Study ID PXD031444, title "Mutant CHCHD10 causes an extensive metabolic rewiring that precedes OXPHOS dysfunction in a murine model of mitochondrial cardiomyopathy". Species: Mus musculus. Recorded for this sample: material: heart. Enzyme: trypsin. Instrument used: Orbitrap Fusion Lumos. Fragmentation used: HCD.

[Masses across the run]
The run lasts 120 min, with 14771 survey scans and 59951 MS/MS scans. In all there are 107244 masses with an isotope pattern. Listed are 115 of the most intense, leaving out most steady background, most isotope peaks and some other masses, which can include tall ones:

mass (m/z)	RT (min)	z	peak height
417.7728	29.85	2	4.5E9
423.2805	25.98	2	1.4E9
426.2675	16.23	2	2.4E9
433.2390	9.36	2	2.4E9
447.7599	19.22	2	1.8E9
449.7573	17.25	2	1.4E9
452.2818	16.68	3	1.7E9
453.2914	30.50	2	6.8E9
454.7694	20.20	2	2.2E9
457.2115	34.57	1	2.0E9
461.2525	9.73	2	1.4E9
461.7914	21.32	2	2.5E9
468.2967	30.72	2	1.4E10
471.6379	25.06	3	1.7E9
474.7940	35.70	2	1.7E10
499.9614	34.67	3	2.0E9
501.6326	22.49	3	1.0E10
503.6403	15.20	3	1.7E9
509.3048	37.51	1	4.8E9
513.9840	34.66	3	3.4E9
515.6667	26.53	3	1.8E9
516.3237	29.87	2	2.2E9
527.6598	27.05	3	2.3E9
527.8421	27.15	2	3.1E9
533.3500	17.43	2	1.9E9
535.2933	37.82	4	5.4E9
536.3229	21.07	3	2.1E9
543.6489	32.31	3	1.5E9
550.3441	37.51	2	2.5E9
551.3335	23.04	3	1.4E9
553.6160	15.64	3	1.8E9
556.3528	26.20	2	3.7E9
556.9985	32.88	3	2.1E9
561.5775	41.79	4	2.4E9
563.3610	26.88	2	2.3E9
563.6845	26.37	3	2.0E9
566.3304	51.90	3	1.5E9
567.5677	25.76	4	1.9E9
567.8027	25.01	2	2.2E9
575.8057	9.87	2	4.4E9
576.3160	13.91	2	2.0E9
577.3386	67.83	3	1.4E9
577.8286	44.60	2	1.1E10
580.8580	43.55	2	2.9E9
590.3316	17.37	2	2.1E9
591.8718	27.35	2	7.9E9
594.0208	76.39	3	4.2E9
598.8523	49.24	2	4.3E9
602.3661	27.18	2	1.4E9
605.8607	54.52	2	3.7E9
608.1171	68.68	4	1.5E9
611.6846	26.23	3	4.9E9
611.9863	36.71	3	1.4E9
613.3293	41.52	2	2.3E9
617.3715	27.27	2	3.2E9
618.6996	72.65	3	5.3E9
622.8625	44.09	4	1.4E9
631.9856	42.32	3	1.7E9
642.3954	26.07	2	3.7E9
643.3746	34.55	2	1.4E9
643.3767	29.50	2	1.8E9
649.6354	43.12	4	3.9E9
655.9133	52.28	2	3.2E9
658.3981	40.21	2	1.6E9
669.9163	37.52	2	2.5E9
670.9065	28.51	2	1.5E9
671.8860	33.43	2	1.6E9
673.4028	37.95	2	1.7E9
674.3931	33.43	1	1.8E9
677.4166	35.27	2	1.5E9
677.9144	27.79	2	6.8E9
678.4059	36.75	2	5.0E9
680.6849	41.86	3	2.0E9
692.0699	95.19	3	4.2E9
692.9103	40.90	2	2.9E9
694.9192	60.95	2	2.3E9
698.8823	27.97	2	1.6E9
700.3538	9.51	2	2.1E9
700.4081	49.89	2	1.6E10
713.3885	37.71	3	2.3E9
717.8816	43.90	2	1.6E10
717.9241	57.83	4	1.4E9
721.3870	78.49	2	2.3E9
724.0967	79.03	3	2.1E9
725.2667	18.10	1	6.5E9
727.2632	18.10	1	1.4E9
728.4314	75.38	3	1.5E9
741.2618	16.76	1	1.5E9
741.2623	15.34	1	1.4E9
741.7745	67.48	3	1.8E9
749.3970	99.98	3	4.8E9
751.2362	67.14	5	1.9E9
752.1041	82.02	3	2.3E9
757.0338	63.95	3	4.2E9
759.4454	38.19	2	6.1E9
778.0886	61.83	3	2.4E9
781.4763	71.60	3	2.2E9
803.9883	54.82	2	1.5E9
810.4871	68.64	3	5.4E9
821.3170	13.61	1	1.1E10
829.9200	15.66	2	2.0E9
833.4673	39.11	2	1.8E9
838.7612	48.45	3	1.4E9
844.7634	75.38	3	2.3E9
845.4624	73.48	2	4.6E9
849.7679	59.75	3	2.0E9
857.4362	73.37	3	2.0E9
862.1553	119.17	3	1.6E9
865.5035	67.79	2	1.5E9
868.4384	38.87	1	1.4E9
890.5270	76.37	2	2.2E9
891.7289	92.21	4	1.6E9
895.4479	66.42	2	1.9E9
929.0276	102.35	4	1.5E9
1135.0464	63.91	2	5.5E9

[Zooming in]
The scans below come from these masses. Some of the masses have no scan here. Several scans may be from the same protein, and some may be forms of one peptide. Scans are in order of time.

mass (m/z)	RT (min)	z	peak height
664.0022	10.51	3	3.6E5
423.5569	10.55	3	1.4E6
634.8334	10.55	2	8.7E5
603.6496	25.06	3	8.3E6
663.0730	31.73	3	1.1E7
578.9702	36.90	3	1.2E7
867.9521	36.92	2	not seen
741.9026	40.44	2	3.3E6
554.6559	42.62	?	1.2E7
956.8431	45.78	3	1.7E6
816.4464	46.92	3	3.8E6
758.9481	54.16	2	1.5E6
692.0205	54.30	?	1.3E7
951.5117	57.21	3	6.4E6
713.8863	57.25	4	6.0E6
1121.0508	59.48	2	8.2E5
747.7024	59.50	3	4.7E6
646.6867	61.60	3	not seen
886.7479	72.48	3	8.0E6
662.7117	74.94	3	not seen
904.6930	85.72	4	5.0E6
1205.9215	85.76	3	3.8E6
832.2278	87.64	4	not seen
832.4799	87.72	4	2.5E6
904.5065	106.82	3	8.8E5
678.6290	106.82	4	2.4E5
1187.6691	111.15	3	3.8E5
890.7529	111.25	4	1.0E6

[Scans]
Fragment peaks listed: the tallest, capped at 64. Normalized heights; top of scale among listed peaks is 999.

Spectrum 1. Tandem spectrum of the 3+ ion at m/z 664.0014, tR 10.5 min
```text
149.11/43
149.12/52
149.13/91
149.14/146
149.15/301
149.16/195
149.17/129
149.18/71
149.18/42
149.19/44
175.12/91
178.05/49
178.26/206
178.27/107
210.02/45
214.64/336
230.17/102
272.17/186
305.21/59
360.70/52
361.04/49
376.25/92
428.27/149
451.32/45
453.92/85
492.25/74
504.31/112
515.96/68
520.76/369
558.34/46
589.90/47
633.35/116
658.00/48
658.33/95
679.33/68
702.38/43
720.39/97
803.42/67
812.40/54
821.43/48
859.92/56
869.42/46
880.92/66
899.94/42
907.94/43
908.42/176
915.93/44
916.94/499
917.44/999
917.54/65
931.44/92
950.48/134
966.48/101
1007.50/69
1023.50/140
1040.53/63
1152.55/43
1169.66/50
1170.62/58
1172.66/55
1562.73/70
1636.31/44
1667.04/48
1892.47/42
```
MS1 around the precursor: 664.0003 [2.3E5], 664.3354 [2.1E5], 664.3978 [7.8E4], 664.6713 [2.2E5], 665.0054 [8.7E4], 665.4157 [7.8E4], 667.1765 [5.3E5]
Interpreted peaks: 175.12 = y1 +R | 272.17 = y2 +P | 428.27 = y3 +R | 214.64 = y3 2+ | 492.25 = y9 2+ | 1040.53 = y10 +G | 520.76 = y10 2+ | 679.33 = y13 2+ +STE | 376.25 = b1 +(tmtpro)-A | 504.31 = b2 +Q | 633.35 = b3 +E | 720.39 = b4 +S | 821.43 = b5 +T | 950.48 = b6 +E | 1007.50 = b7 +G | 1562.73 = b13 | 859.92 = b14 2+ +R | 812.40 = y7-NH3 | 869.42 = y8-NH3 | 966.48 = y9-NH3 | 1023.50 = y10-NH3 | 702.38 = b4-H2O | 803.42 = b5-H2O | 899.94 = b15-NH3 2+ | 658.00 = p-H2O 3+ | 658.33 = p-NH3 3+ | 305.21 = cleaved tag
Peptide candidates: {"(tmtpro)-AQESTEGPGTGQDRPR": 0.99}

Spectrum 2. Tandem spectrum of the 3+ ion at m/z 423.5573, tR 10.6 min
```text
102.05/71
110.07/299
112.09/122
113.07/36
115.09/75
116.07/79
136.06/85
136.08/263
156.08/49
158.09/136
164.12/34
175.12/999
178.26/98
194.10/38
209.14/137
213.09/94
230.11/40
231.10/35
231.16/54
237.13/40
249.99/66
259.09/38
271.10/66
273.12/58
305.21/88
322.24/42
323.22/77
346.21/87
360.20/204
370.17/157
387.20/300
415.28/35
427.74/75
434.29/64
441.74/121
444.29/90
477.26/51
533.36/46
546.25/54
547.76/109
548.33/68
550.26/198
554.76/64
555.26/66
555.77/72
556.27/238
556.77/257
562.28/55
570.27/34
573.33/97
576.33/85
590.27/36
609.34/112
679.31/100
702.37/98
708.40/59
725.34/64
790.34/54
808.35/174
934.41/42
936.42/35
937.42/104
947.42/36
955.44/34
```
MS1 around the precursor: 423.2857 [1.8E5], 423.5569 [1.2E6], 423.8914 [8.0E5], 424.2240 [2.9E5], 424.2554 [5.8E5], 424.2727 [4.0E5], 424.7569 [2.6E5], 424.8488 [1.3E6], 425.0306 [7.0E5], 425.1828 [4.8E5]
Interpreted peaks: 175.12 = y1 +R | 387.20 = y3 +PD | 194.10 = y3 2+ | 550.26 = y4 +Y | 679.31 = y5 +E | 808.35 = y6 +E | 231.16 = b1 2+ +(tmtpro)-R | 360.20 = b3 2+ +EE | 441.74 = b4 2+ +Y | 158.09 = y1-NH3 | 273.12 = y2-NH3 | 370.17 = y3-NH3 | 790.34 = y6-H2O | 573.33 = b2-NH3 | 702.37 = b3-NH3 | 213.09 = PD internal | 231.10 = EE-CO internal | 259.09 = EE internal | 102.05 = imm(E) | 112.09 = imm(R-NH3) | 136.08 = imm(Y) | 305.21 = cleaved tag
Peptide candidates: {"(tmtpro)-REEYPDR": 0.98}

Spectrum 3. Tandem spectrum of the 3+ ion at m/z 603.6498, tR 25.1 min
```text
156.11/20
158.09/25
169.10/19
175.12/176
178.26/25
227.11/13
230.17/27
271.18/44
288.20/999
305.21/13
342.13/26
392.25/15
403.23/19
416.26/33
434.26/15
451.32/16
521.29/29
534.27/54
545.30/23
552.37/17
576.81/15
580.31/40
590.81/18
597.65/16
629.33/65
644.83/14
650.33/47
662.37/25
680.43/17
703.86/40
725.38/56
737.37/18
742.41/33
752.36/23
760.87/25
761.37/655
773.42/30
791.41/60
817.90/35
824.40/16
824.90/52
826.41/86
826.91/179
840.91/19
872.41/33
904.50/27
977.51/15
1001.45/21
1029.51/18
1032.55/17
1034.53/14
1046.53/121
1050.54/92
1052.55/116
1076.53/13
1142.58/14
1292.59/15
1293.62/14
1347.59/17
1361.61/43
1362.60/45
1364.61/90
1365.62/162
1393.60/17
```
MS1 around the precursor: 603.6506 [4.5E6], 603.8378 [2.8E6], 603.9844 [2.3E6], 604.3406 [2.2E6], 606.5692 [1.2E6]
Interpreted peaks: 175.12 = y1 +R | 288.20 = y2 +I | 403.23 = y3 +D | 629.33 = y5 +PE | 742.41 = y6 +L | 580.31 = y10 2+ | 644.83 = y11 2+ +E | 392.25 = b1 +(tmtpro)-S | 521.29 = b2 +E | 650.33 = b3 +E | 737.37 = b4 +S | 824.40 = b5 +S | 534.27 = b7 2+ +SR | 590.81 = b8 2+ +L | 703.86 = b10 2+ +PE | 761.37 = b11 2+ +D | 158.09 = y1-NH3 | 271.18 = y2-NH3 | 725.38 = y6-NH3 | 1142.58 = y10-NH3 | 752.36 = b11-H2O 2+ | 597.65 = p-H2O 3+ | 342.13 = PED internal | 305.21 = cleaved tag
Peptide candidates: {"(tmtpro)-SEESSSRLPEDIR": 0.99}

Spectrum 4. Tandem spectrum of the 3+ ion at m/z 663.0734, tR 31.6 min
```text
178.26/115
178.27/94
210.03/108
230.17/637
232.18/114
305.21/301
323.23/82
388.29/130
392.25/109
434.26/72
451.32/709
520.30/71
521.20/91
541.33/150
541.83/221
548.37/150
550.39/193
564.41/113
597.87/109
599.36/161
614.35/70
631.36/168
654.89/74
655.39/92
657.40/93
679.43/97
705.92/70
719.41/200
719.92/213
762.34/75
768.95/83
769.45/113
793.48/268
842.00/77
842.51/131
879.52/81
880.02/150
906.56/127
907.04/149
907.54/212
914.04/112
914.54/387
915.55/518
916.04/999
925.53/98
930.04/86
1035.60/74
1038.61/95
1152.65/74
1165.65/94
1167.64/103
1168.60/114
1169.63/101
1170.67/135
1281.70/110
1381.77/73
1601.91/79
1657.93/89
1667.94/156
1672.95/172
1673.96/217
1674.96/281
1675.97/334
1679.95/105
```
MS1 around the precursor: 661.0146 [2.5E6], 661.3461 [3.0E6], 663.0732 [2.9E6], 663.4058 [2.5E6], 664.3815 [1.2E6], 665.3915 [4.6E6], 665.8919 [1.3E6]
Interpreted peaks: 451.32 = y1 +K(tmtpro) | 550.39 = y2 +V | 679.43 = y3 +E | 793.48 = y4 +N | 906.56 = y5 +I | 1035.60 = y6 +E | 392.25 = b1 +(tmtpro)-S | 520.30 = b2 +Q | 541.33 = b4 2+ +K(tmtpro)E | 597.87 = b5 2+ +I | 654.89 = b6 2+ +N | 719.41 = b7 2+ +E | 768.95 = b8 2+ +V | 657.40 = p-NH3 3+ | 305.21 = cleaved tag | 655.39 = b6 2+ iso1 | 719.92 = b7 2+ iso1 | 769.45 = b8 2+ iso1
Peptide candidates: {"(tmtpro)-SQK(tmtpro)EINEVK(tmtpro)": 0.99}

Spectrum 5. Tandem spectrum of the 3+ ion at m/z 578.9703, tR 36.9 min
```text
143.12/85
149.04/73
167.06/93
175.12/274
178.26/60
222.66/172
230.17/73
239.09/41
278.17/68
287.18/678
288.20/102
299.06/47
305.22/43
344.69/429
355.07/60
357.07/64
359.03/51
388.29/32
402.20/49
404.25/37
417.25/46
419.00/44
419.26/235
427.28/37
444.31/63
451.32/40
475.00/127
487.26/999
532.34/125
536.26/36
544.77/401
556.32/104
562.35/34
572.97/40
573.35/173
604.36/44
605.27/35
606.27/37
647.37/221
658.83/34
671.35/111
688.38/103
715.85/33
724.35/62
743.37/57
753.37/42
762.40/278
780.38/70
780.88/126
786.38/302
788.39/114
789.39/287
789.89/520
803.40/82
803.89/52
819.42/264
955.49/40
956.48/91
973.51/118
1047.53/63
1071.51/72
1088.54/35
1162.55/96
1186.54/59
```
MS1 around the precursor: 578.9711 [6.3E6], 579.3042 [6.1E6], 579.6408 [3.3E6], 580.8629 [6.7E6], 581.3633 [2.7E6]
Interpreted peaks: 175.12 = y1 +R | 288.20 = y2 +L | 444.31 = y3 +R | 222.66 = y3 2+ | 573.35 = y4 +E | 287.18 = y4 2+ | 688.38 = y5 +D | 344.69 = y5 2+ | 803.40 = y6 +D | 402.20 = y6 2+ | 973.51 = y8 +GI | 487.26 = y8 2+ | 1088.54 = y9 +D | 544.77 = y9 2+ | 658.83 = y11 2+ +LD | 419.26 = b1 +(tmtpro)-N | 532.34 = b2 +L | 647.37 = b3 +D | 762.40 = b4 +D | 819.42 = b5 +G | 1047.53 = b7 +ID | 1162.55 = b8 +D | 724.35 = b10 2+ +ER | 427.28 = y3-NH3 | 556.32 = y4-NH3 | 278.17 = y4-H2O 2+ | 671.35 = y5-NH3 | 786.38 = y6-NH3 | 955.49 = y8-H2O | 956.48 = y8-NH3 | 1071.51 = y9-NH3 | 536.26 = y9-NH3 2+ | 1186.54 = y10-NH3 | 572.97 = p-H2O 3+ | 305.22 = cleaved tag
Peptide candidates: {"(tmtpro)-NLDDGIDDERLR": 0.99}

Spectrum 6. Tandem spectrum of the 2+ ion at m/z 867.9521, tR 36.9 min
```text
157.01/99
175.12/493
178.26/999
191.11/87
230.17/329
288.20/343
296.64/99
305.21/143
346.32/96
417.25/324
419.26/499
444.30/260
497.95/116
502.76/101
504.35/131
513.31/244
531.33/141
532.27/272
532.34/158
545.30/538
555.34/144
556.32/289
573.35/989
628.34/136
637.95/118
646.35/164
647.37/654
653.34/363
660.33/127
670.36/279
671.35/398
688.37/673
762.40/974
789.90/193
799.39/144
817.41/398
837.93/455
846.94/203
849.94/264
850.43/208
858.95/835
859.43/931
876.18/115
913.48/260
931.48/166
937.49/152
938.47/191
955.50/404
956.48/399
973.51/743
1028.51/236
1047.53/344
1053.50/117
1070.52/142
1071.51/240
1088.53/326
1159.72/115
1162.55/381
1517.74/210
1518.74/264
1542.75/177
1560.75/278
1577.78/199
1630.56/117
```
Same neutral mass as scan 5, in a different charge state and at about the same time. Recurring here: that scan's b8, y1, y2, y3, y4, y5, y8 and y9.
Interpreted peaks: 175.12 = y1 +R | 288.20 = y2 +L | 444.30 = y3 +R | 573.35 = y4 +E | 688.37 = y5 +D | 973.51 = y8 +GID | 1088.53 = y9 +D | 419.26 = b1 +(tmtpro)-N | 532.34 = b2 +L | 647.37 = b3 +D | 762.40 = b4 +D | 1047.53 = b7 +GID | 1162.55 = b8 +D | 555.34 = y4-H2O | 556.32 = y4-NH3 | 670.36 = y5-H2O | 671.35 = y5-NH3 | 955.50 = y8-H2O | 956.48 = y8-NH3 | 1070.52 = y9-H2O | 1071.51 = y9-NH3 | 504.35 = a2 | 858.95 = p-H2O 2+ | 859.43 = p-NH3 2+ | 305.21 = cleaved tag
Peptide candidates: {"(tmtpro)-NLDDGIDDERLR": 0.99}

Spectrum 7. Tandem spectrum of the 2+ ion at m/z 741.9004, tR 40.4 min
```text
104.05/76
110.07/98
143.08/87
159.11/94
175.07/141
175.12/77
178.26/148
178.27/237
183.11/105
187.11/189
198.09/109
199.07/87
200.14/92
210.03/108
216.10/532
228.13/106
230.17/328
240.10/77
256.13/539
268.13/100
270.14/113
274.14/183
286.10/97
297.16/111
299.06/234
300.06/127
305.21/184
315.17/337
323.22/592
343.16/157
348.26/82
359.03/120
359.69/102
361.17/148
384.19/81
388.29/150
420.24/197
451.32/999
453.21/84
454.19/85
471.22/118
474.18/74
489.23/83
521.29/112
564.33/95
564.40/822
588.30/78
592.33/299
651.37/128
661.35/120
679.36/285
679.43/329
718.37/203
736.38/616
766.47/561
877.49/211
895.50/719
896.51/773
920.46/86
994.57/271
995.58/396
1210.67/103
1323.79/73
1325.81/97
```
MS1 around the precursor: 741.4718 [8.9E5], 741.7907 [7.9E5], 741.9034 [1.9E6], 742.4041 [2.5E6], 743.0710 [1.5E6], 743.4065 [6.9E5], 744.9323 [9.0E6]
Interpreted peaks: 451.32 = y1 +K(tmtpro) | 564.40 = y2 +L | 679.43 = y3 +D | 766.47 = y4 +S | 895.50 = y5 +E | 994.57 = y6 +V | 175.07 = b2 +SS | 274.14 = b3 +V | 361.17 = b4 +S | 489.23 = b5 +Q | 588.30 = b6 +V | 877.49 = y5-H2O | 256.13 = b3-H2O | 343.16 = b4-H2O | 471.22 = b5-H2O | 297.16 = VSQ-H2O internal | 315.17 = VSQ internal | 305.21 = cleaved tag | 896.51 = y5 iso1
Peptide candidates: {"SSVSQVESDLK(tmtpro)": 0.99}

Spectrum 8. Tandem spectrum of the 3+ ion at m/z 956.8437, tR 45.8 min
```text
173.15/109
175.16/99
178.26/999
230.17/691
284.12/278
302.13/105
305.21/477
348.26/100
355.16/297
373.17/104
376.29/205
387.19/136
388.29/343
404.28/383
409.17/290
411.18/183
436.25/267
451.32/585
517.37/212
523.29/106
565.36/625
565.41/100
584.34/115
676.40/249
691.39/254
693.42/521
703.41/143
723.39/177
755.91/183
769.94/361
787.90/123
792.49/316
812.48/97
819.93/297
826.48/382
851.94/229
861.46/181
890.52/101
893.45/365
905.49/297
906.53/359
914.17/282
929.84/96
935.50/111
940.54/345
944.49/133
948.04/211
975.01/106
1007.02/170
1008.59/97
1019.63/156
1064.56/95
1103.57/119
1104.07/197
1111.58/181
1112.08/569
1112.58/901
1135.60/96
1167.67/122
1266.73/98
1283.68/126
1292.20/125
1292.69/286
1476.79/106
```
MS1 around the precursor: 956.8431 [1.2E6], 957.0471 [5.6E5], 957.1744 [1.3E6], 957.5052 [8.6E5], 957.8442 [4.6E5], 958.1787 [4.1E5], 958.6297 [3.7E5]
Interpreted peaks: 451.32 = y1 +K(tmtpro) | 565.36 = y2 +N | 693.42 = y3 +Q | 792.49 = y4 +V | 906.53 = y5 +N | 1019.63 = y6 +L | 436.25 = b1 +(tmtpro)-M | 523.29 = b2 +S | 723.39 = b7 2+ | 787.90 = b8 2+ +E | 851.94 = b9 2+ +Q | 676.40 = y3-NH3 | 1167.67 = b5-CH4SO | 1266.73 = b6-CH4SO | 935.50 = p-CH4SO 3+ | 305.21 = cleaved tag
Peptide candidates: {"(tmtpro)-MSM(ox)K(tmtpro)EVDEQM(ox)LNVQNK(tmtpro)": 0.98}

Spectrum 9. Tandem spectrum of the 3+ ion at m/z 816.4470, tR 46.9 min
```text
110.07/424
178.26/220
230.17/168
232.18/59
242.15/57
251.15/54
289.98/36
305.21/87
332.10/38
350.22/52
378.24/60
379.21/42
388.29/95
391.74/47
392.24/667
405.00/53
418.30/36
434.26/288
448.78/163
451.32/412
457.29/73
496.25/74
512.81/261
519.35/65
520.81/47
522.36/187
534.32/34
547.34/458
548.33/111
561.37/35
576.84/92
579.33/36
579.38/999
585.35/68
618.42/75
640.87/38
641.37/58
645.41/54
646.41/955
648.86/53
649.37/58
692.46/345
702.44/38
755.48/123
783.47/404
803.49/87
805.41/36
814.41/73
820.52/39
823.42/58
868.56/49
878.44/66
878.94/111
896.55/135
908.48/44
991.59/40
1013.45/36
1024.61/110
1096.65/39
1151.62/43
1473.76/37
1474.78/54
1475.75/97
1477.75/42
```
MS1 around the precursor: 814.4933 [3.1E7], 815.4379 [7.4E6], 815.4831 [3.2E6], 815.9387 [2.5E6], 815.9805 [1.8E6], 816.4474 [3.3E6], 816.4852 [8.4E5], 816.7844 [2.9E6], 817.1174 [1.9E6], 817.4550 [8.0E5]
Interpreted peaks: nothing assigned
Peptide candidates: not identified

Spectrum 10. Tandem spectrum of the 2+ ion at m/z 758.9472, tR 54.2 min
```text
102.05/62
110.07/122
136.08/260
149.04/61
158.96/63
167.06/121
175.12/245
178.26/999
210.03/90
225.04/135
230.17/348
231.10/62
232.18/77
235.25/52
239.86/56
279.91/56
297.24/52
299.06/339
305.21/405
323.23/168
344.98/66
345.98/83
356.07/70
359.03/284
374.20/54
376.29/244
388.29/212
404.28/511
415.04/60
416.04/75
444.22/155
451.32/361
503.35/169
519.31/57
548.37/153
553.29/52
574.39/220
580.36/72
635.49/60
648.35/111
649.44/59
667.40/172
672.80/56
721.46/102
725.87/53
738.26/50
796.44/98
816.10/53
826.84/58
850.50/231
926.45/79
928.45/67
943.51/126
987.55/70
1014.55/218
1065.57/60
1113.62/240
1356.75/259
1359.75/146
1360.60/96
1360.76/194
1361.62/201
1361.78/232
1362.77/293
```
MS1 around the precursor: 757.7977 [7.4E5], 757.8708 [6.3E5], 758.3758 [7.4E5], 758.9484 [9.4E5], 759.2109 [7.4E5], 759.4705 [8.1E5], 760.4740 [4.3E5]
Interpreted peaks: 451.32 = y1 +K(tmtpro) | 580.36 = y2 +E | 667.40 = y3 +S | 796.44 = y4 +E | 943.51 = y5 +F | 1014.55 = y6 +A | 1113.62 = y7 +V | 404.28 = b1 +(tmtpro)-V | 503.35 = b2 +V | 574.39 = b3 +A | 721.46 = b4 +F | 850.50 = b5 +E | 376.29 = a1 | 102.05 = imm(E) | 305.21 = cleaved tag
Peptide candidates: {"(tmtpro)-VVAFESEK(tmtpro)": 0.99}

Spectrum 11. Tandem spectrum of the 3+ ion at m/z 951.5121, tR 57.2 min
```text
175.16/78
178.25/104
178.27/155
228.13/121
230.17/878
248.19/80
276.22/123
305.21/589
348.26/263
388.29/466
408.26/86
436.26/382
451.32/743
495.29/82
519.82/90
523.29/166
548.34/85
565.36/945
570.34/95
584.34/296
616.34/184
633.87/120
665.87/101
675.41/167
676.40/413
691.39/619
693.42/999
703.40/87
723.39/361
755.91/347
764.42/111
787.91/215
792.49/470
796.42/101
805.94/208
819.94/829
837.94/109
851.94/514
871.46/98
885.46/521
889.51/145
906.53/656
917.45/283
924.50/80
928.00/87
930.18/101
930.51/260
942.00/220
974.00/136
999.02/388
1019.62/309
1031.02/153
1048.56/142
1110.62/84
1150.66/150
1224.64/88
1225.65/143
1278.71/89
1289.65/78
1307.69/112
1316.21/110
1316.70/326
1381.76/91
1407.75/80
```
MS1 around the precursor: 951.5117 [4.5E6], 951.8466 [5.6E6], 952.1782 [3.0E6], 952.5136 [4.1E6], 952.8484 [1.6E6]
Against scan 8, the neutral mass is about 15.99 Da lighter. The peaks in common include scan 8's b8 2+, b9 2+, y1, y2, y3, y4, y5 and y6.
Interpreted peaks: 451.32 = y1 +K(tmtpro) | 565.36 = y2 +N | 693.42 = y3 +Q | 792.49 = y4 +V | 906.53 = y5 +N | 1019.62 = y6 +L | 1150.66 = y7 +M | 1278.71 = y8 +Q | 1407.75 = y9 +E | 436.26 = b1 +(tmtpro)-M | 523.29 = b2 +S | 616.34 = b5 2+ +M(ox)K(tmtpro)E | 665.87 = b6 2+ +V | 723.39 = b7 2+ +D | 787.91 = b8 2+ +E | 851.94 = b9 2+ +Q | 917.45 = b10 2+ +M | 974.00 = b11 2+ +L | 1031.02 = b12 2+ +N | 548.34 = y2-NH3 | 675.41 = y3-H2O | 676.40 = y3-NH3 | 889.51 = y5-NH3 | 1381.76 = b7-CH4SO | 408.26 = a1 | 495.29 = a2 | 930.18 = p-CH4SO 3+ | 228.13 = LN internal | 796.42 = SM(ox)K(tmtpro)E internal | 305.21 = cleaved tag | 930.51 = p-CH4SO 3+ iso1
Peptide candidates: {"(tmtpro)-MSM(ox)K(tmtpro)EVDEQMLNVQNK(tmtpro)": 0.98}

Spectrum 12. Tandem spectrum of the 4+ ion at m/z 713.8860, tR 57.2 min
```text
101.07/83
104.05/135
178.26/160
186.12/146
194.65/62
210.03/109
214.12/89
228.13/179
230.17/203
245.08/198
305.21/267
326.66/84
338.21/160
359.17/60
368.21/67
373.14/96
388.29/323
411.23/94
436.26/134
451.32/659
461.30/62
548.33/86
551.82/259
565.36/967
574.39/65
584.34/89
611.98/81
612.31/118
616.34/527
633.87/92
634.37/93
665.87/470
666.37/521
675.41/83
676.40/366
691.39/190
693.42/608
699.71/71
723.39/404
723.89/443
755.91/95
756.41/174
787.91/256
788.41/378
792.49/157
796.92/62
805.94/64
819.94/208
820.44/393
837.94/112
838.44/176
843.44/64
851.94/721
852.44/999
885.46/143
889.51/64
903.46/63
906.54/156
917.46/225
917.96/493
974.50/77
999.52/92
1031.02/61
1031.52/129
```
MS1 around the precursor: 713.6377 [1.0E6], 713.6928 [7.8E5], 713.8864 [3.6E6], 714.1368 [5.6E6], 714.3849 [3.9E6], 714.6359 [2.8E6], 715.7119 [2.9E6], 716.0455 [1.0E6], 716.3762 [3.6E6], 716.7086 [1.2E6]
The same neutral mass as scan 11, in a different charge state and at about the same time. The peaks in common include that scan's b9 2+, b10 2+, b12 2+, y1, y2, y3, y4 and y5.
Interpreted peaks: 451.32 = y1 +K(tmtpro) | 565.36 = y2 +N | 693.42 = y3 +Q | 792.49 = y4 +V | 906.54 = y5 +N | 436.26 = b1 +(tmtpro)-M | 551.82 = b4 2+ +SM(ox)K(tmtpro) | 616.34 = b5 2+ +E | 665.87 = b6 2+ +V | 723.39 = b7 2+ +D | 787.91 = b8 2+ +E | 851.94 = b9 2+ +Q | 917.46 = b10 2+ +M | 1031.02 = b12 2+ +LN | 548.33 = y2-NH3 | 675.41 = y3-H2O | 676.40 = y3-NH3 | 889.51 = y5-NH3 | 186.12 = NV-CO internal | 214.12 = NV internal | 228.13 = LN internal | 245.08 = DE internal | 359.17 = MLN internal | 373.14 = DEQ internal | 101.07 = imm(Q) | 104.05 = imm(M) | 305.21 = cleaved tag | 666.37 = b6 2+ iso1 | 723.89 = b7 2+ iso1 | 788.41 = b8 2+ iso1 | 852.44 = b9 2+ iso1 | 917.96 = b10 2+ iso1 | 1031.52 = b12 2+ iso1
Peptide candidates: {"(tmtpro)-MSM(ox)K(tmtpro)EVDEQMLNVQNK(tmtpro)": 0.90, "(tmtpro)-M(ox)SMK(tmtpro)EVDEQMLNVQNK(tmtpro)": 0.10}
Positional isomers that this scan does not fully resolve.

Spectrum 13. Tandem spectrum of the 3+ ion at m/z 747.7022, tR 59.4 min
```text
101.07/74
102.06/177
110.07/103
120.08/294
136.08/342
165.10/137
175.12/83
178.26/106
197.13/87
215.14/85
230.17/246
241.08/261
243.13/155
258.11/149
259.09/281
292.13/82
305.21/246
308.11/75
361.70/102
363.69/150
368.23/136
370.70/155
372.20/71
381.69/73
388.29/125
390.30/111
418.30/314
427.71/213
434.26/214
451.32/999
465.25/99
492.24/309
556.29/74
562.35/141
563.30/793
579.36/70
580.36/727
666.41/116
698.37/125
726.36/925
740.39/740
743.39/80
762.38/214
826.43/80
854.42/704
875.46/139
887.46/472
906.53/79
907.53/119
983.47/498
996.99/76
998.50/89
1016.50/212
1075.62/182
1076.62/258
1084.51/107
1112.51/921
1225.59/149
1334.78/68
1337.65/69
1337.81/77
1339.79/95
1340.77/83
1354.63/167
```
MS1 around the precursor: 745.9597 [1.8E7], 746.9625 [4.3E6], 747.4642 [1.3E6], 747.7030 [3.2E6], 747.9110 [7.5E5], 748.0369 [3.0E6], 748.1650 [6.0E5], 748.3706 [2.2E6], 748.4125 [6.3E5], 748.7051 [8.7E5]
Interpreted peaks: 451.32 = y1 +K(tmtpro) | 580.36 = y2 +E | 740.39 = y3 +C(cam) | 370.70 = y3 2+ | 887.46 = y4 +F | 1016.50 = y5 +E | 434.26 = b1 +(tmtpro)-E | 563.30 = b2 +E | 726.36 = b3 +Y | 854.42 = b4 +Q | 983.47 = b5 +E | 1112.51 = b6 +E | 1225.59 = b7 +L | 1354.63 = b8 +E | 562.35 = y2-H2O | 361.70 = y3-H2O 2+ | 998.50 = y5-H2O | 556.29 = y6-H2O 2+ | 698.37 = a3 | 826.43 = a4 | 1084.51 = a6 | 215.14 = EL-CO internal | 241.08 = EE-H2O internal | 243.13 = EL internal | 258.11 = QE internal | 259.09 = EE internal | 292.13 = YQ internal | 308.11 = FC(cam) internal | 101.07 = imm(Q) | 102.06 = imm(E) | 120.08 = imm(F) | 136.08 = imm(Y) | 305.21 = cleaved tag
Peptide candidates: {"(tmtpro)-EEYQEELEFC(cam)EK(tmtpro)": 0.99}

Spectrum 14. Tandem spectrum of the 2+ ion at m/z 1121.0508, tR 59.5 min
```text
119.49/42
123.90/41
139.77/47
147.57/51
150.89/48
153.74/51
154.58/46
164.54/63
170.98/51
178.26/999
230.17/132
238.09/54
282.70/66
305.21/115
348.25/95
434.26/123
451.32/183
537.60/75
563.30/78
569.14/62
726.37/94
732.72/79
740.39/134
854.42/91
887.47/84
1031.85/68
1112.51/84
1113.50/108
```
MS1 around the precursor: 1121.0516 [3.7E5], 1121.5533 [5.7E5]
Same neutral mass as scan 13, at another charge and at about the same time. The peaks in common include that scan's b1, b2, b3, b4, b6, y1, y3 and y4.
Interpreted peaks: 451.32 = y1 +K(tmtpro) | 740.39 = y3 +C(cam)E | 887.47 = y4 +F | 434.26 = b1 +(tmtpro)-E | 563.30 = b2 +E | 726.37 = b3 +Y | 854.42 = b4 +Q | 1112.51 = b6 +EE | 305.21 = cleaved tag | 1113.50 = b6 iso1
Peptide candidates: {"(tmtpro)-EEYQEELEFC(cam)EK(tmtpro)": 0.99}

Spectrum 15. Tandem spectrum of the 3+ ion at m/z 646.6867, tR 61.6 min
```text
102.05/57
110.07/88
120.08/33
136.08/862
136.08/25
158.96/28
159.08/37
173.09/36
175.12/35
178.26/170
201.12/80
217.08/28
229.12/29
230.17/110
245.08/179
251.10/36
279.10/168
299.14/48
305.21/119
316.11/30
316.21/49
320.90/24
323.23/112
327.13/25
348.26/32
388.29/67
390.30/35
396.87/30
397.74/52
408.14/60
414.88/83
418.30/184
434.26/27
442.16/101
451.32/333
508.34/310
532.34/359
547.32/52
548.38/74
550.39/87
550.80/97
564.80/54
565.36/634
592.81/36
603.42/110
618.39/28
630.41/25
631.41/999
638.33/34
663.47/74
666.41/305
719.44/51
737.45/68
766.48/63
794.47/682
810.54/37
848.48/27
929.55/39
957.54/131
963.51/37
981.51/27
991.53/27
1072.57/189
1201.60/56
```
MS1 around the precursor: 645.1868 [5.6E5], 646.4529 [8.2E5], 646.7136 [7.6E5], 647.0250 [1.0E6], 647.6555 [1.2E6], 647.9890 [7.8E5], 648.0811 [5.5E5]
Interpreted peaks: 451.32 = y1 +K(tmtpro) | 508.34 = y2 +G | 565.36 = y3 +G | 666.41 = y4 +T | 737.45 = y5 +A | 981.51 = y7 +N(deam)E | 418.30 = b1 +(tmtpro)-I | 532.34 = b2 +N | 631.41 = b3 +V | 794.47 = b4 +Y | 957.54 = b5 +Y | 1072.57 = b6 +N(deam) | 1201.60 = b7 +E | 719.44 = y5-H2O | 848.48 = y6-H2O | 963.51 = y7-H2O | 390.30 = a1 | 603.42 = a3 | 766.48 = a4 | 929.55 = a5 | 159.08 = TG internal | 173.09 = AT internal | 217.08 = N(deam)E-CO internal | 245.08 = N(deam)E internal | 251.10 = YN(deam)-CO internal | 279.10 = YN(deam) internal | 299.14 = YY-CO internal | 316.11 = N(deam)EA internal | 327.13 = YY internal | 408.14 = YN(deam)E internal | 442.16 = YYN(deam) internal | 102.05 = imm(E) | 136.08 = imm(Y) | 305.21 = cleaved tag
Peptide candidates: {"(tmtpro)-INVYYN(deam)EATGGK(tmtpro)": 0.99}

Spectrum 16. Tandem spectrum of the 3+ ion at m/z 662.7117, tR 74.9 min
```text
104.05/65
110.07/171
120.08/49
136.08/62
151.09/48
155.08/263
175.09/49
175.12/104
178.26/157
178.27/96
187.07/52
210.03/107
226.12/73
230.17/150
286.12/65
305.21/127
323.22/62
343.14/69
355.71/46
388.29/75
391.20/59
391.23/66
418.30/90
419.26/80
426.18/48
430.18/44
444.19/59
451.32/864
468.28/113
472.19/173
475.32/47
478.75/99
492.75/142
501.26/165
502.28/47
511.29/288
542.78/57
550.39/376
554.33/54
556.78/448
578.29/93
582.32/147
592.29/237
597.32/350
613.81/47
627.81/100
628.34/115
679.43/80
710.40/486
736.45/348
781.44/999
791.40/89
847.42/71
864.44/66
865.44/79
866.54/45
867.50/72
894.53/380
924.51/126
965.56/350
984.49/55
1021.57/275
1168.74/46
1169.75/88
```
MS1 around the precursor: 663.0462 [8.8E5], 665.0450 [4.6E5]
Interpreted peaks: 451.32 = y1 +K(tmtpro) | 550.39 = y2 +V | 679.43 = y3 +E | 736.45 = y4 +G | 867.50 = y5 +M | 924.51 = y6 +G | 1021.57 = y7 +P | 511.29 = y7 2+ | 468.28 = b1 +(tmtpro)-Y | 597.32 = b2 +E | 710.40 = b3 +I | 781.44 = b4 +A | 894.53 = b5 +L | 965.56 = b6 +A | 502.28 = y7-H2O 2+ | 866.54 = a5 | 155.08 = PG internal | 187.07 = GE internal | 226.12 = APG internal | 286.12 = PGM internal | 343.14 = PGMG internal | 472.19 = PGMGE internal | 104.05 = imm(M) | 136.08 = imm(Y) | 305.21 = cleaved tag
Peptide candidates: {"(tmtpro)-YEIALAPGMGEVK(tmtpro)": 0.99}

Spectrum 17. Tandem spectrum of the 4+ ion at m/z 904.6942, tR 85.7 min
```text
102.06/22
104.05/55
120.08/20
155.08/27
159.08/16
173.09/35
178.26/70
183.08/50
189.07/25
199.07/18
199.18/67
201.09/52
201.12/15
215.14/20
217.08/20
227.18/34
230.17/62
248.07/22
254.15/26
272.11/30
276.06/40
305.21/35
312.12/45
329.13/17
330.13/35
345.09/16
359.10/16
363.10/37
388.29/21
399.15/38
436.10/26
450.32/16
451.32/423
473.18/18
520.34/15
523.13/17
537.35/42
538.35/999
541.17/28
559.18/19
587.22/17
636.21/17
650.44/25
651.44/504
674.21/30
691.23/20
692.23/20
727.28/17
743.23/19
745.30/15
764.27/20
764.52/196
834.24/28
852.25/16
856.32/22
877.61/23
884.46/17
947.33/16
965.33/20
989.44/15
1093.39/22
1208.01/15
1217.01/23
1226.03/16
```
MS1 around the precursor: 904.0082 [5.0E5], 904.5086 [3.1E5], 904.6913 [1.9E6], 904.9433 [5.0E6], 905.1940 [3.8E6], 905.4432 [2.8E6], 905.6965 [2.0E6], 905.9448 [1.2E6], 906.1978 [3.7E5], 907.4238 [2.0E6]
Interpreted peaks: 451.32 = y1 +K(tmtpro) | 538.35 = y2 +S | 651.44 = y3 +I | 764.52 = y4 +L | 877.61 = y5 +L | 201.09 = b2 +EA | 330.13 = b3 +E | 852.25 = b7 | 965.33 = b8 +L | 1093.39 = b9 +Q | 520.34 = y2-H2O | 183.08 = b2-H2O | 312.12 = b3-H2O | 399.15 = b4-H2O | 559.18 = b5-H2O | 674.21 = b6-H2O | 834.24 = b7-H2O | 947.33 = b8-H2O | 1217.01 = b24-NH3 2+ | 102.06 = a1 | 173.09 = a2 | 159.08 = GT internal | 189.07 = GM internal | 199.07 = ES-H2O internal | 199.18 = LL-CO internal | 201.12 = SL internal | 215.14 = LT internal | 217.08 = ES internal | 227.18 = LL internal | 248.07 = SC(cam) internal | 276.06 = C(cam)D internal | 345.09 = SC(cam)D-H2O internal | 363.10 = SC(cam)D internal | 436.10 = C(cam)DC(cam) internal | 523.13 = SC(cam)DC(cam) internal | 104.05 = imm(M) | 120.08 = imm(F) | 305.21 = cleaved tag
Peptide candidates: {"EAESC(cam)DC(cam)LQGFQLTHSLGGGTGSGMGTLLISK(tmtpro)": 0.90}

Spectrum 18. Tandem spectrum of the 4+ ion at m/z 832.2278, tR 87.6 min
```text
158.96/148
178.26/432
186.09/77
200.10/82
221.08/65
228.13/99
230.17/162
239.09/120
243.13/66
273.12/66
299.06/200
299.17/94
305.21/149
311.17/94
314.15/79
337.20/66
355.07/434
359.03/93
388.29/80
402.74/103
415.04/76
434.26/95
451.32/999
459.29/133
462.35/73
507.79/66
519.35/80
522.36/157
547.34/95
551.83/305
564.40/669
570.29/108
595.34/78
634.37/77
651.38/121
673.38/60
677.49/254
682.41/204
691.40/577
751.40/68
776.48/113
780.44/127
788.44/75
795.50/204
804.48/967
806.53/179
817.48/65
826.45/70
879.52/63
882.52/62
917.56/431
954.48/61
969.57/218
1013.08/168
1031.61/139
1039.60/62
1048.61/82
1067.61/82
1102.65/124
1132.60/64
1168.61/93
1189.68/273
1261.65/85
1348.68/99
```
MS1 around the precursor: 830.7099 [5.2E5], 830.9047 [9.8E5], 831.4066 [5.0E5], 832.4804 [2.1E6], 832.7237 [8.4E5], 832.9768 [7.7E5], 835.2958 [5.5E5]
Interpreted peaks: 451.32 = y1 +K(tmtpro) | 564.40 = y2 +I | 677.49 = y3 +I | 806.53 = y4 +E | 969.57 = y11 2+ | 1013.08 = y12 2+ +S | 1048.61 = y13 2+ +A | 434.26 = b1 +(tmtpro)-E | 547.34 = b2 +I | 634.37 = b3 +S | 691.40 = b4 +G | 804.48 = b5 +I | 917.56 = b6 +I | 1031.61 = b7 +N | 1102.65 = b8 +A | 1039.60 = y13-H2O 2+ | 673.38 = b4-H2O | 519.35 = a2 | 776.48 = a5 | 186.09 = NA internal | 200.10 = AQ internal | 228.13 = IN internal | 243.13 = LE internal | 299.17 = INA internal | 314.15 = NAQ internal | 788.44 = PK(tmtpro)EE internal | 305.21 = cleaved tag
Peptide candidates: {"(tmtpro)-EISGIINAQASPK(tmtpro)EEC(cam)ALEIIK(tmtpro)": 0.99}

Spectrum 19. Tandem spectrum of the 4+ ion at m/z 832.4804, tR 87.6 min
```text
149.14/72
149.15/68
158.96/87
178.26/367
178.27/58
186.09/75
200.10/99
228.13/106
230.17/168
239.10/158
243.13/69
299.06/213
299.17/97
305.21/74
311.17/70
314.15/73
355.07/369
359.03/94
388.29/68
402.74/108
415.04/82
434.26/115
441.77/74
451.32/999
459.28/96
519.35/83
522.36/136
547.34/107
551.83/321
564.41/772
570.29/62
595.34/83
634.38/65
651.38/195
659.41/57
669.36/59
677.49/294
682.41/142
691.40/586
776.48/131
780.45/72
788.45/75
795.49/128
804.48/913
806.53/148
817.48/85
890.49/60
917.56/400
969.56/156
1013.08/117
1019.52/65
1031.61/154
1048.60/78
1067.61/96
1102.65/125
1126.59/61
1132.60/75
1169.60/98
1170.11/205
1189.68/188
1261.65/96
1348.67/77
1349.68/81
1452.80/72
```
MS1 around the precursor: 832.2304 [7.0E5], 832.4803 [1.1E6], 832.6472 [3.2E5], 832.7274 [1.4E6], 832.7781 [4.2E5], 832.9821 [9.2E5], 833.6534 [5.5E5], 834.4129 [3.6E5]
Interpreted peaks: 451.32 = y1 +K(tmtpro) | 564.41 = y2 +I | 677.49 = y3 +I | 806.53 = y4 +E | 969.56 = y11 2+ | 1013.08 = y12 2+ +S | 1048.60 = y13 2+ +A | 434.26 = b1 +(tmtpro)-E | 547.34 = b2 +I | 634.38 = b3 +S | 691.40 = b4 +G | 804.48 = b5 +I | 917.56 = b6 +I | 1031.61 = b7 +N | 1102.65 = b8 +A | 519.35 = a2 | 776.48 = a5 | 186.09 = NA internal | 200.10 = AQ internal | 228.13 = IN internal | 243.13 = LE internal | 299.17 = INA internal | 314.15 = NAQ internal | 659.41 = PK(tmtpro)E internal | 788.45 = PK(tmtpro)EE internal | 1019.52 = PK(tmtpro)EEC(cam)A internal | 305.21 = cleaved tag
Peptide candidates: {"(tmtpro)-EISGIINAQASPK(tmtpro)EEC(cam)ALEIIK(tmtpro) selected as M+1": 0.99}

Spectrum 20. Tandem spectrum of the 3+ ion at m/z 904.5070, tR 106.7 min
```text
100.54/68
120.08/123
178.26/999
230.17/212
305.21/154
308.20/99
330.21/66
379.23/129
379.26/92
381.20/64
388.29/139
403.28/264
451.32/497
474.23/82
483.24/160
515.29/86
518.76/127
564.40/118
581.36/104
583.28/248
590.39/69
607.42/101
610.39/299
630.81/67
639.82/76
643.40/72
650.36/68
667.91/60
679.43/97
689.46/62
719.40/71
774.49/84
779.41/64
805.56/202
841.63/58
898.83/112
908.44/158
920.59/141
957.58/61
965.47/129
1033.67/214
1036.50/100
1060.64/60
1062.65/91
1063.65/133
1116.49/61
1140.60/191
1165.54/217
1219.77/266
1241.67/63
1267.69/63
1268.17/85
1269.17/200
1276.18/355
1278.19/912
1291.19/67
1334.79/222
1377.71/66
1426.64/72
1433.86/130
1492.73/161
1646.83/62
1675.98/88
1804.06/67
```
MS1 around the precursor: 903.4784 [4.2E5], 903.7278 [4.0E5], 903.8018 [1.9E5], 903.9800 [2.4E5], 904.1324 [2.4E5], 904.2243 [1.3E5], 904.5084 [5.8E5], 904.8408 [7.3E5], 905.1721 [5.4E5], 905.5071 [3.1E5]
Interpreted peaks: 451.32 = y1 +K(tmtpro) | 607.42 = y2 +R | 805.56 = y4 +VV | 403.28 = y4 2+ | 920.59 = y5 +D | 1033.67 = y6 +L | 1219.77 = y8 +SV | 610.39 = y8 2+ | 1334.79 = y9 +D | 667.91 = y9 2+ | 1433.86 = y10 +V | 1675.98 = y12 +EL | 1804.06 = y14 +GA | 515.29 = b2 +(tmtpro)-GH(ox) | 779.41 = b4 +YT | 908.44 = b5 +E | 965.47 = b6 +G | 483.24 = b6 2+ | 1036.50 = b7 +A | 518.76 = b7 2+ | 1165.54 = b8 +E | 583.28 = b8 2+ | 639.82 = b9 2+ +L | 1377.71 = b10 +V | 1492.73 = b11 +D | 590.39 = y2-NH3 | 689.46 = y3-NH3 | 381.20 = b4-H2O 2+ | 474.23 = b6-H2O 2+ | 630.81 = b9-H2O 2+ | 650.36 = a3 | 898.83 = p-NH3 3+ | 305.21 = cleaved tag
Peptide candidates: {"(tmtpro)-GH(ox)YTEGAELVDSVLDVVRK(tmtpro)": 0.40}

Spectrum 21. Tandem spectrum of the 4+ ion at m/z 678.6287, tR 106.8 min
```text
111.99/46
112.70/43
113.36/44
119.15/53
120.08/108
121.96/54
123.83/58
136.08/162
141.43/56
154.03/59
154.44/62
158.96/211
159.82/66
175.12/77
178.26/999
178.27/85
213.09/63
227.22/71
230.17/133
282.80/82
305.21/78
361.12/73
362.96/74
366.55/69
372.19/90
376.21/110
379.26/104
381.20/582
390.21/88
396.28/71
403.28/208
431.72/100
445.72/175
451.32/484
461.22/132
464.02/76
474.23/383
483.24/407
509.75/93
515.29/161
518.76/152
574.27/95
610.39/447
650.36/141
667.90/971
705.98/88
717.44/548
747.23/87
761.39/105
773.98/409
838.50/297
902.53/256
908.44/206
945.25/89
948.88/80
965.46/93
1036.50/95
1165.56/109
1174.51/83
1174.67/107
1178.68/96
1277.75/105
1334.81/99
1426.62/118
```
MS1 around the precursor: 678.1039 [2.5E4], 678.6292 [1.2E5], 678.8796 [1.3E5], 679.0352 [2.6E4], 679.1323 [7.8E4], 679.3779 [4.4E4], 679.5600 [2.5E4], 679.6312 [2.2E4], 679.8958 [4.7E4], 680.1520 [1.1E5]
Interpreted peaks: 451.32 = y1 +K(tmtpro) | 403.28 = y4 2+ +VVR | 610.39 = y8 2+ | 1334.81 = y9 +D | 667.90 = y9 2+ | 717.44 = y10 2+ +V | 773.98 = y11 2+ +L | 838.50 = y12 2+ +E | 902.53 = y14 2+ +GA | 515.29 = b2 +(tmtpro)-GH(ox) | 390.21 = b4 2+ +YT | 908.44 = b5 +E | 965.46 = b6 +G | 483.24 = b6 2+ | 1036.50 = b7 +A | 518.76 = b7 2+ | 761.39 = b4-H2O | 381.20 = b4-H2O 2+ | 445.72 = b5-H2O 2+ | 474.23 = b6-H2O 2+ | 509.75 = b7-H2O 2+ | 574.27 = b8-H2O 2+ | 650.36 = a3 | 136.08 = imm(Y) | 305.21 = cleaved tag
Peptide candidates: {"(tmtpro)-GH(ox)YTEGAELVDSVLDVVRK(tmtpro)": 0.75}

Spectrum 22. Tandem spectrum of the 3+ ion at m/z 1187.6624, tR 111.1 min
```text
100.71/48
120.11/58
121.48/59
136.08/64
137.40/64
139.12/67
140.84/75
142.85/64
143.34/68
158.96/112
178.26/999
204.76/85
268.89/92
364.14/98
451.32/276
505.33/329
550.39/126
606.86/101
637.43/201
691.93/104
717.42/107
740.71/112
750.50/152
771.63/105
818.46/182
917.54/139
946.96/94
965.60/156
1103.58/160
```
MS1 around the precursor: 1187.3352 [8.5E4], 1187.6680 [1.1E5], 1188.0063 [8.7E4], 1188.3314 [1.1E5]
Interpreted peaks: 451.32 = y1 +K(tmtpro) | 550.39 = y2 +V | 637.43 = y3 +S | 750.50 = y4 +L | 965.60 = y6 +SQ | 505.33 = b2 +(tmtpro)-SI | 717.42 = b4 +PD | 818.46 = b5 +T | 917.54 = b6 +V | 1103.58 = b8 +GE
Peptide candidates: {"(tmtpro)-SIPDTVGELQAIELN(deam)LNQNQISQLSVK(tmtpro)": 0.25, "(tmtpro)-SIPDTVGELQAIELNLN(deam)QNQISQLSVK(tmtpro)": 0.25, "(tmtpro)-SIPDTVGELQAIELNLNQN(deam)QISQLSVK(tmtpro)": 0.20, "(tmtpro)-SIPDTVGELQAIELNLNQ(deam)NQISQLSVK(tmtpro)": 0.05}

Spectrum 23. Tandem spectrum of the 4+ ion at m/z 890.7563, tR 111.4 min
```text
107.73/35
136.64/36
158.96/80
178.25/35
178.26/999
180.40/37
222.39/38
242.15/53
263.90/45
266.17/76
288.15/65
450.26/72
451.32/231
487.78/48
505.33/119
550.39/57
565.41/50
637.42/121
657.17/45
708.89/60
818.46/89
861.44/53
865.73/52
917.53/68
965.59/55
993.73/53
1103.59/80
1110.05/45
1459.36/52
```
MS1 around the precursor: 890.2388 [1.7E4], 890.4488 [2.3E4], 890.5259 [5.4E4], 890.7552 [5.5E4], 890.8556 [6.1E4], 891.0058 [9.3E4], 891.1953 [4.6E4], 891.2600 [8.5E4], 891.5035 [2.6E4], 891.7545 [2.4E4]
Interpreted peaks: 451.32 = y1 +K(tmtpro) | 550.39 = y2 +V | 637.42 = y3 +S | 965.59 = y6 +SQL | 505.33 = b2 +(tmtpro)-SI | 818.46 = b5 +PDT | 917.53 = b6 +V | 1103.59 = b8 +GE
Peptide candidates: {"(tmtpro)-SIPDTVGELQAIELNLNQNQISQLSVK(tmtpro)": 0.90}

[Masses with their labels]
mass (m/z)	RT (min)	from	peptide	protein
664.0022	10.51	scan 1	(tmtpro)-AQESTEGPGTGQDRPR	Cyp27a1
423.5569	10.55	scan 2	(tmtpro)-REEYPDR	Tubb4b (or a close relative)
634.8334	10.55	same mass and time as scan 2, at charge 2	(tmtpro)-REEYPDR	Tubb4b (or a close relative)
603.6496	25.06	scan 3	(tmtpro)-SEESSSRLPEDIR	Ckap4
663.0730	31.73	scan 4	(tmtpro)-SQK(tmtpro)EINEVK(tmtpro)	Ckap4
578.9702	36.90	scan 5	(tmtpro)-NLDDGIDDERLR	Pabpc1
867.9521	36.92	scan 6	(tmtpro)-NLDDGIDDERLR	Pabpc1
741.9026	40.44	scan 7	SSVSQVESDLK(tmtpro)	Ckap4
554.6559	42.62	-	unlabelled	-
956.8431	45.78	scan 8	(tmtpro)-MSM(ox)K(tmtpro)EVDEQM(ox)LNVQNK(tmtpro)	Tubb4b (or a close relative)
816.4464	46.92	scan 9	unlabelled	-
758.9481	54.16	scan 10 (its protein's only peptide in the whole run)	(tmtpro)-VVAFESEK(tmtpro)	Tfb2m (rests on one peptide)
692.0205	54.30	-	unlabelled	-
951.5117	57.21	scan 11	(tmtpro)-MSM(ox)K(tmtpro)EVDEQMLNVQNK(tmtpro)	Tubb4b (or a close relative)
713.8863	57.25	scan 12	(tmtpro)-MSM(ox)K(tmtpro)EVDEQMLNVQNK(tmtpro) (site uncertain)	Tubb4b (or a close relative)
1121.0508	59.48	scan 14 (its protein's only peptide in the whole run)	(tmtpro)-EEYQEELEFC(cam)EK(tmtpro)	Hspbp1 (rests on one peptide)
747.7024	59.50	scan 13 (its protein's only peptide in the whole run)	(tmtpro)-EEYQEELEFC(cam)EK(tmtpro)	Hspbp1 (rests on one peptide)
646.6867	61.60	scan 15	(tmtpro)-INVYYN(deam)EATGGK(tmtpro)	Tubb4b
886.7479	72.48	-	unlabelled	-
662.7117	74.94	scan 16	(tmtpro)-YEIALAPGMGEVK(tmtpro)	Cyp27a1
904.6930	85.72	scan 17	EAESC(cam)DC(cam)LQGFQLTHSLGGGTGSGMGTLLISK(tmtpro)	Tubb4b (or a close relative)
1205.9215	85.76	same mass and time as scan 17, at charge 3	EAESC(cam)DC(cam)LQGFQLTHSLGGGTGSGMGTLLISK(tmtpro)	Tubb4b (or a close relative)
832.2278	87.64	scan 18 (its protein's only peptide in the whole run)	(tmtpro)-EISGIINAQASPK(tmtpro)EEC(cam)ALEIIK(tmtpro)	Hsd11b1 (rests on one peptide)
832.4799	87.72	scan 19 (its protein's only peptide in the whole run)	(tmtpro)-EISGIINAQASPK(tmtpro)EEC(cam)ALEIIK(tmtpro) selected as M+1	Hsd11b1 (rests on one peptide)
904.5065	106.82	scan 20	(tmtpro)-GH(ox)YTEGAELVDSVLDVVRK(tmtpro) (only a guess)	Tubb4b (or a close relative), if the peptide is right
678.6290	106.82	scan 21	(tmtpro)-GH(ox)YTEGAELVDSVLDVVRK(tmtpro) (uncertain)	Tubb4b (or a close relative), if the peptide is right
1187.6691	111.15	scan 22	(tmtpro)-SIPDTVGELQAIELN(deam)LNQNQISQLSVK(tmtpro) (only a guess)	Lrrc57, if the peptide is right
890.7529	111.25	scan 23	(tmtpro)-SIPDTVGELQAIELNLNQNQISQLSVK(tmtpro)	Lrrc57

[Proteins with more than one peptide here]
- Scans 1 and 16: 2 peptides of Sterol 26-hydroxylase, mitochondrial (Cyp27a1, Q9DBG1). These scans cover residues 40-55 and 500-512 of its 533 residues.
- Scans 2, 8, 11, 12, 15 and 17: 4 peptides of Tubulin beta-4B chain (Tubb4b, P68372). These scans cover residues 47-58, 123-154, 156-162 and 321-336 of its 445 residues. 3 of the peptides could also come from a close relative. Scans 20 and 21 may belong here too.
- Scans 3, 4 and 7: 3 peptides of Cytoskeleton-associated protein 4 (Ckap4, Q8BMK4). These scans cover residues 241-249, 339-351 and 514-524 of its 575 residues.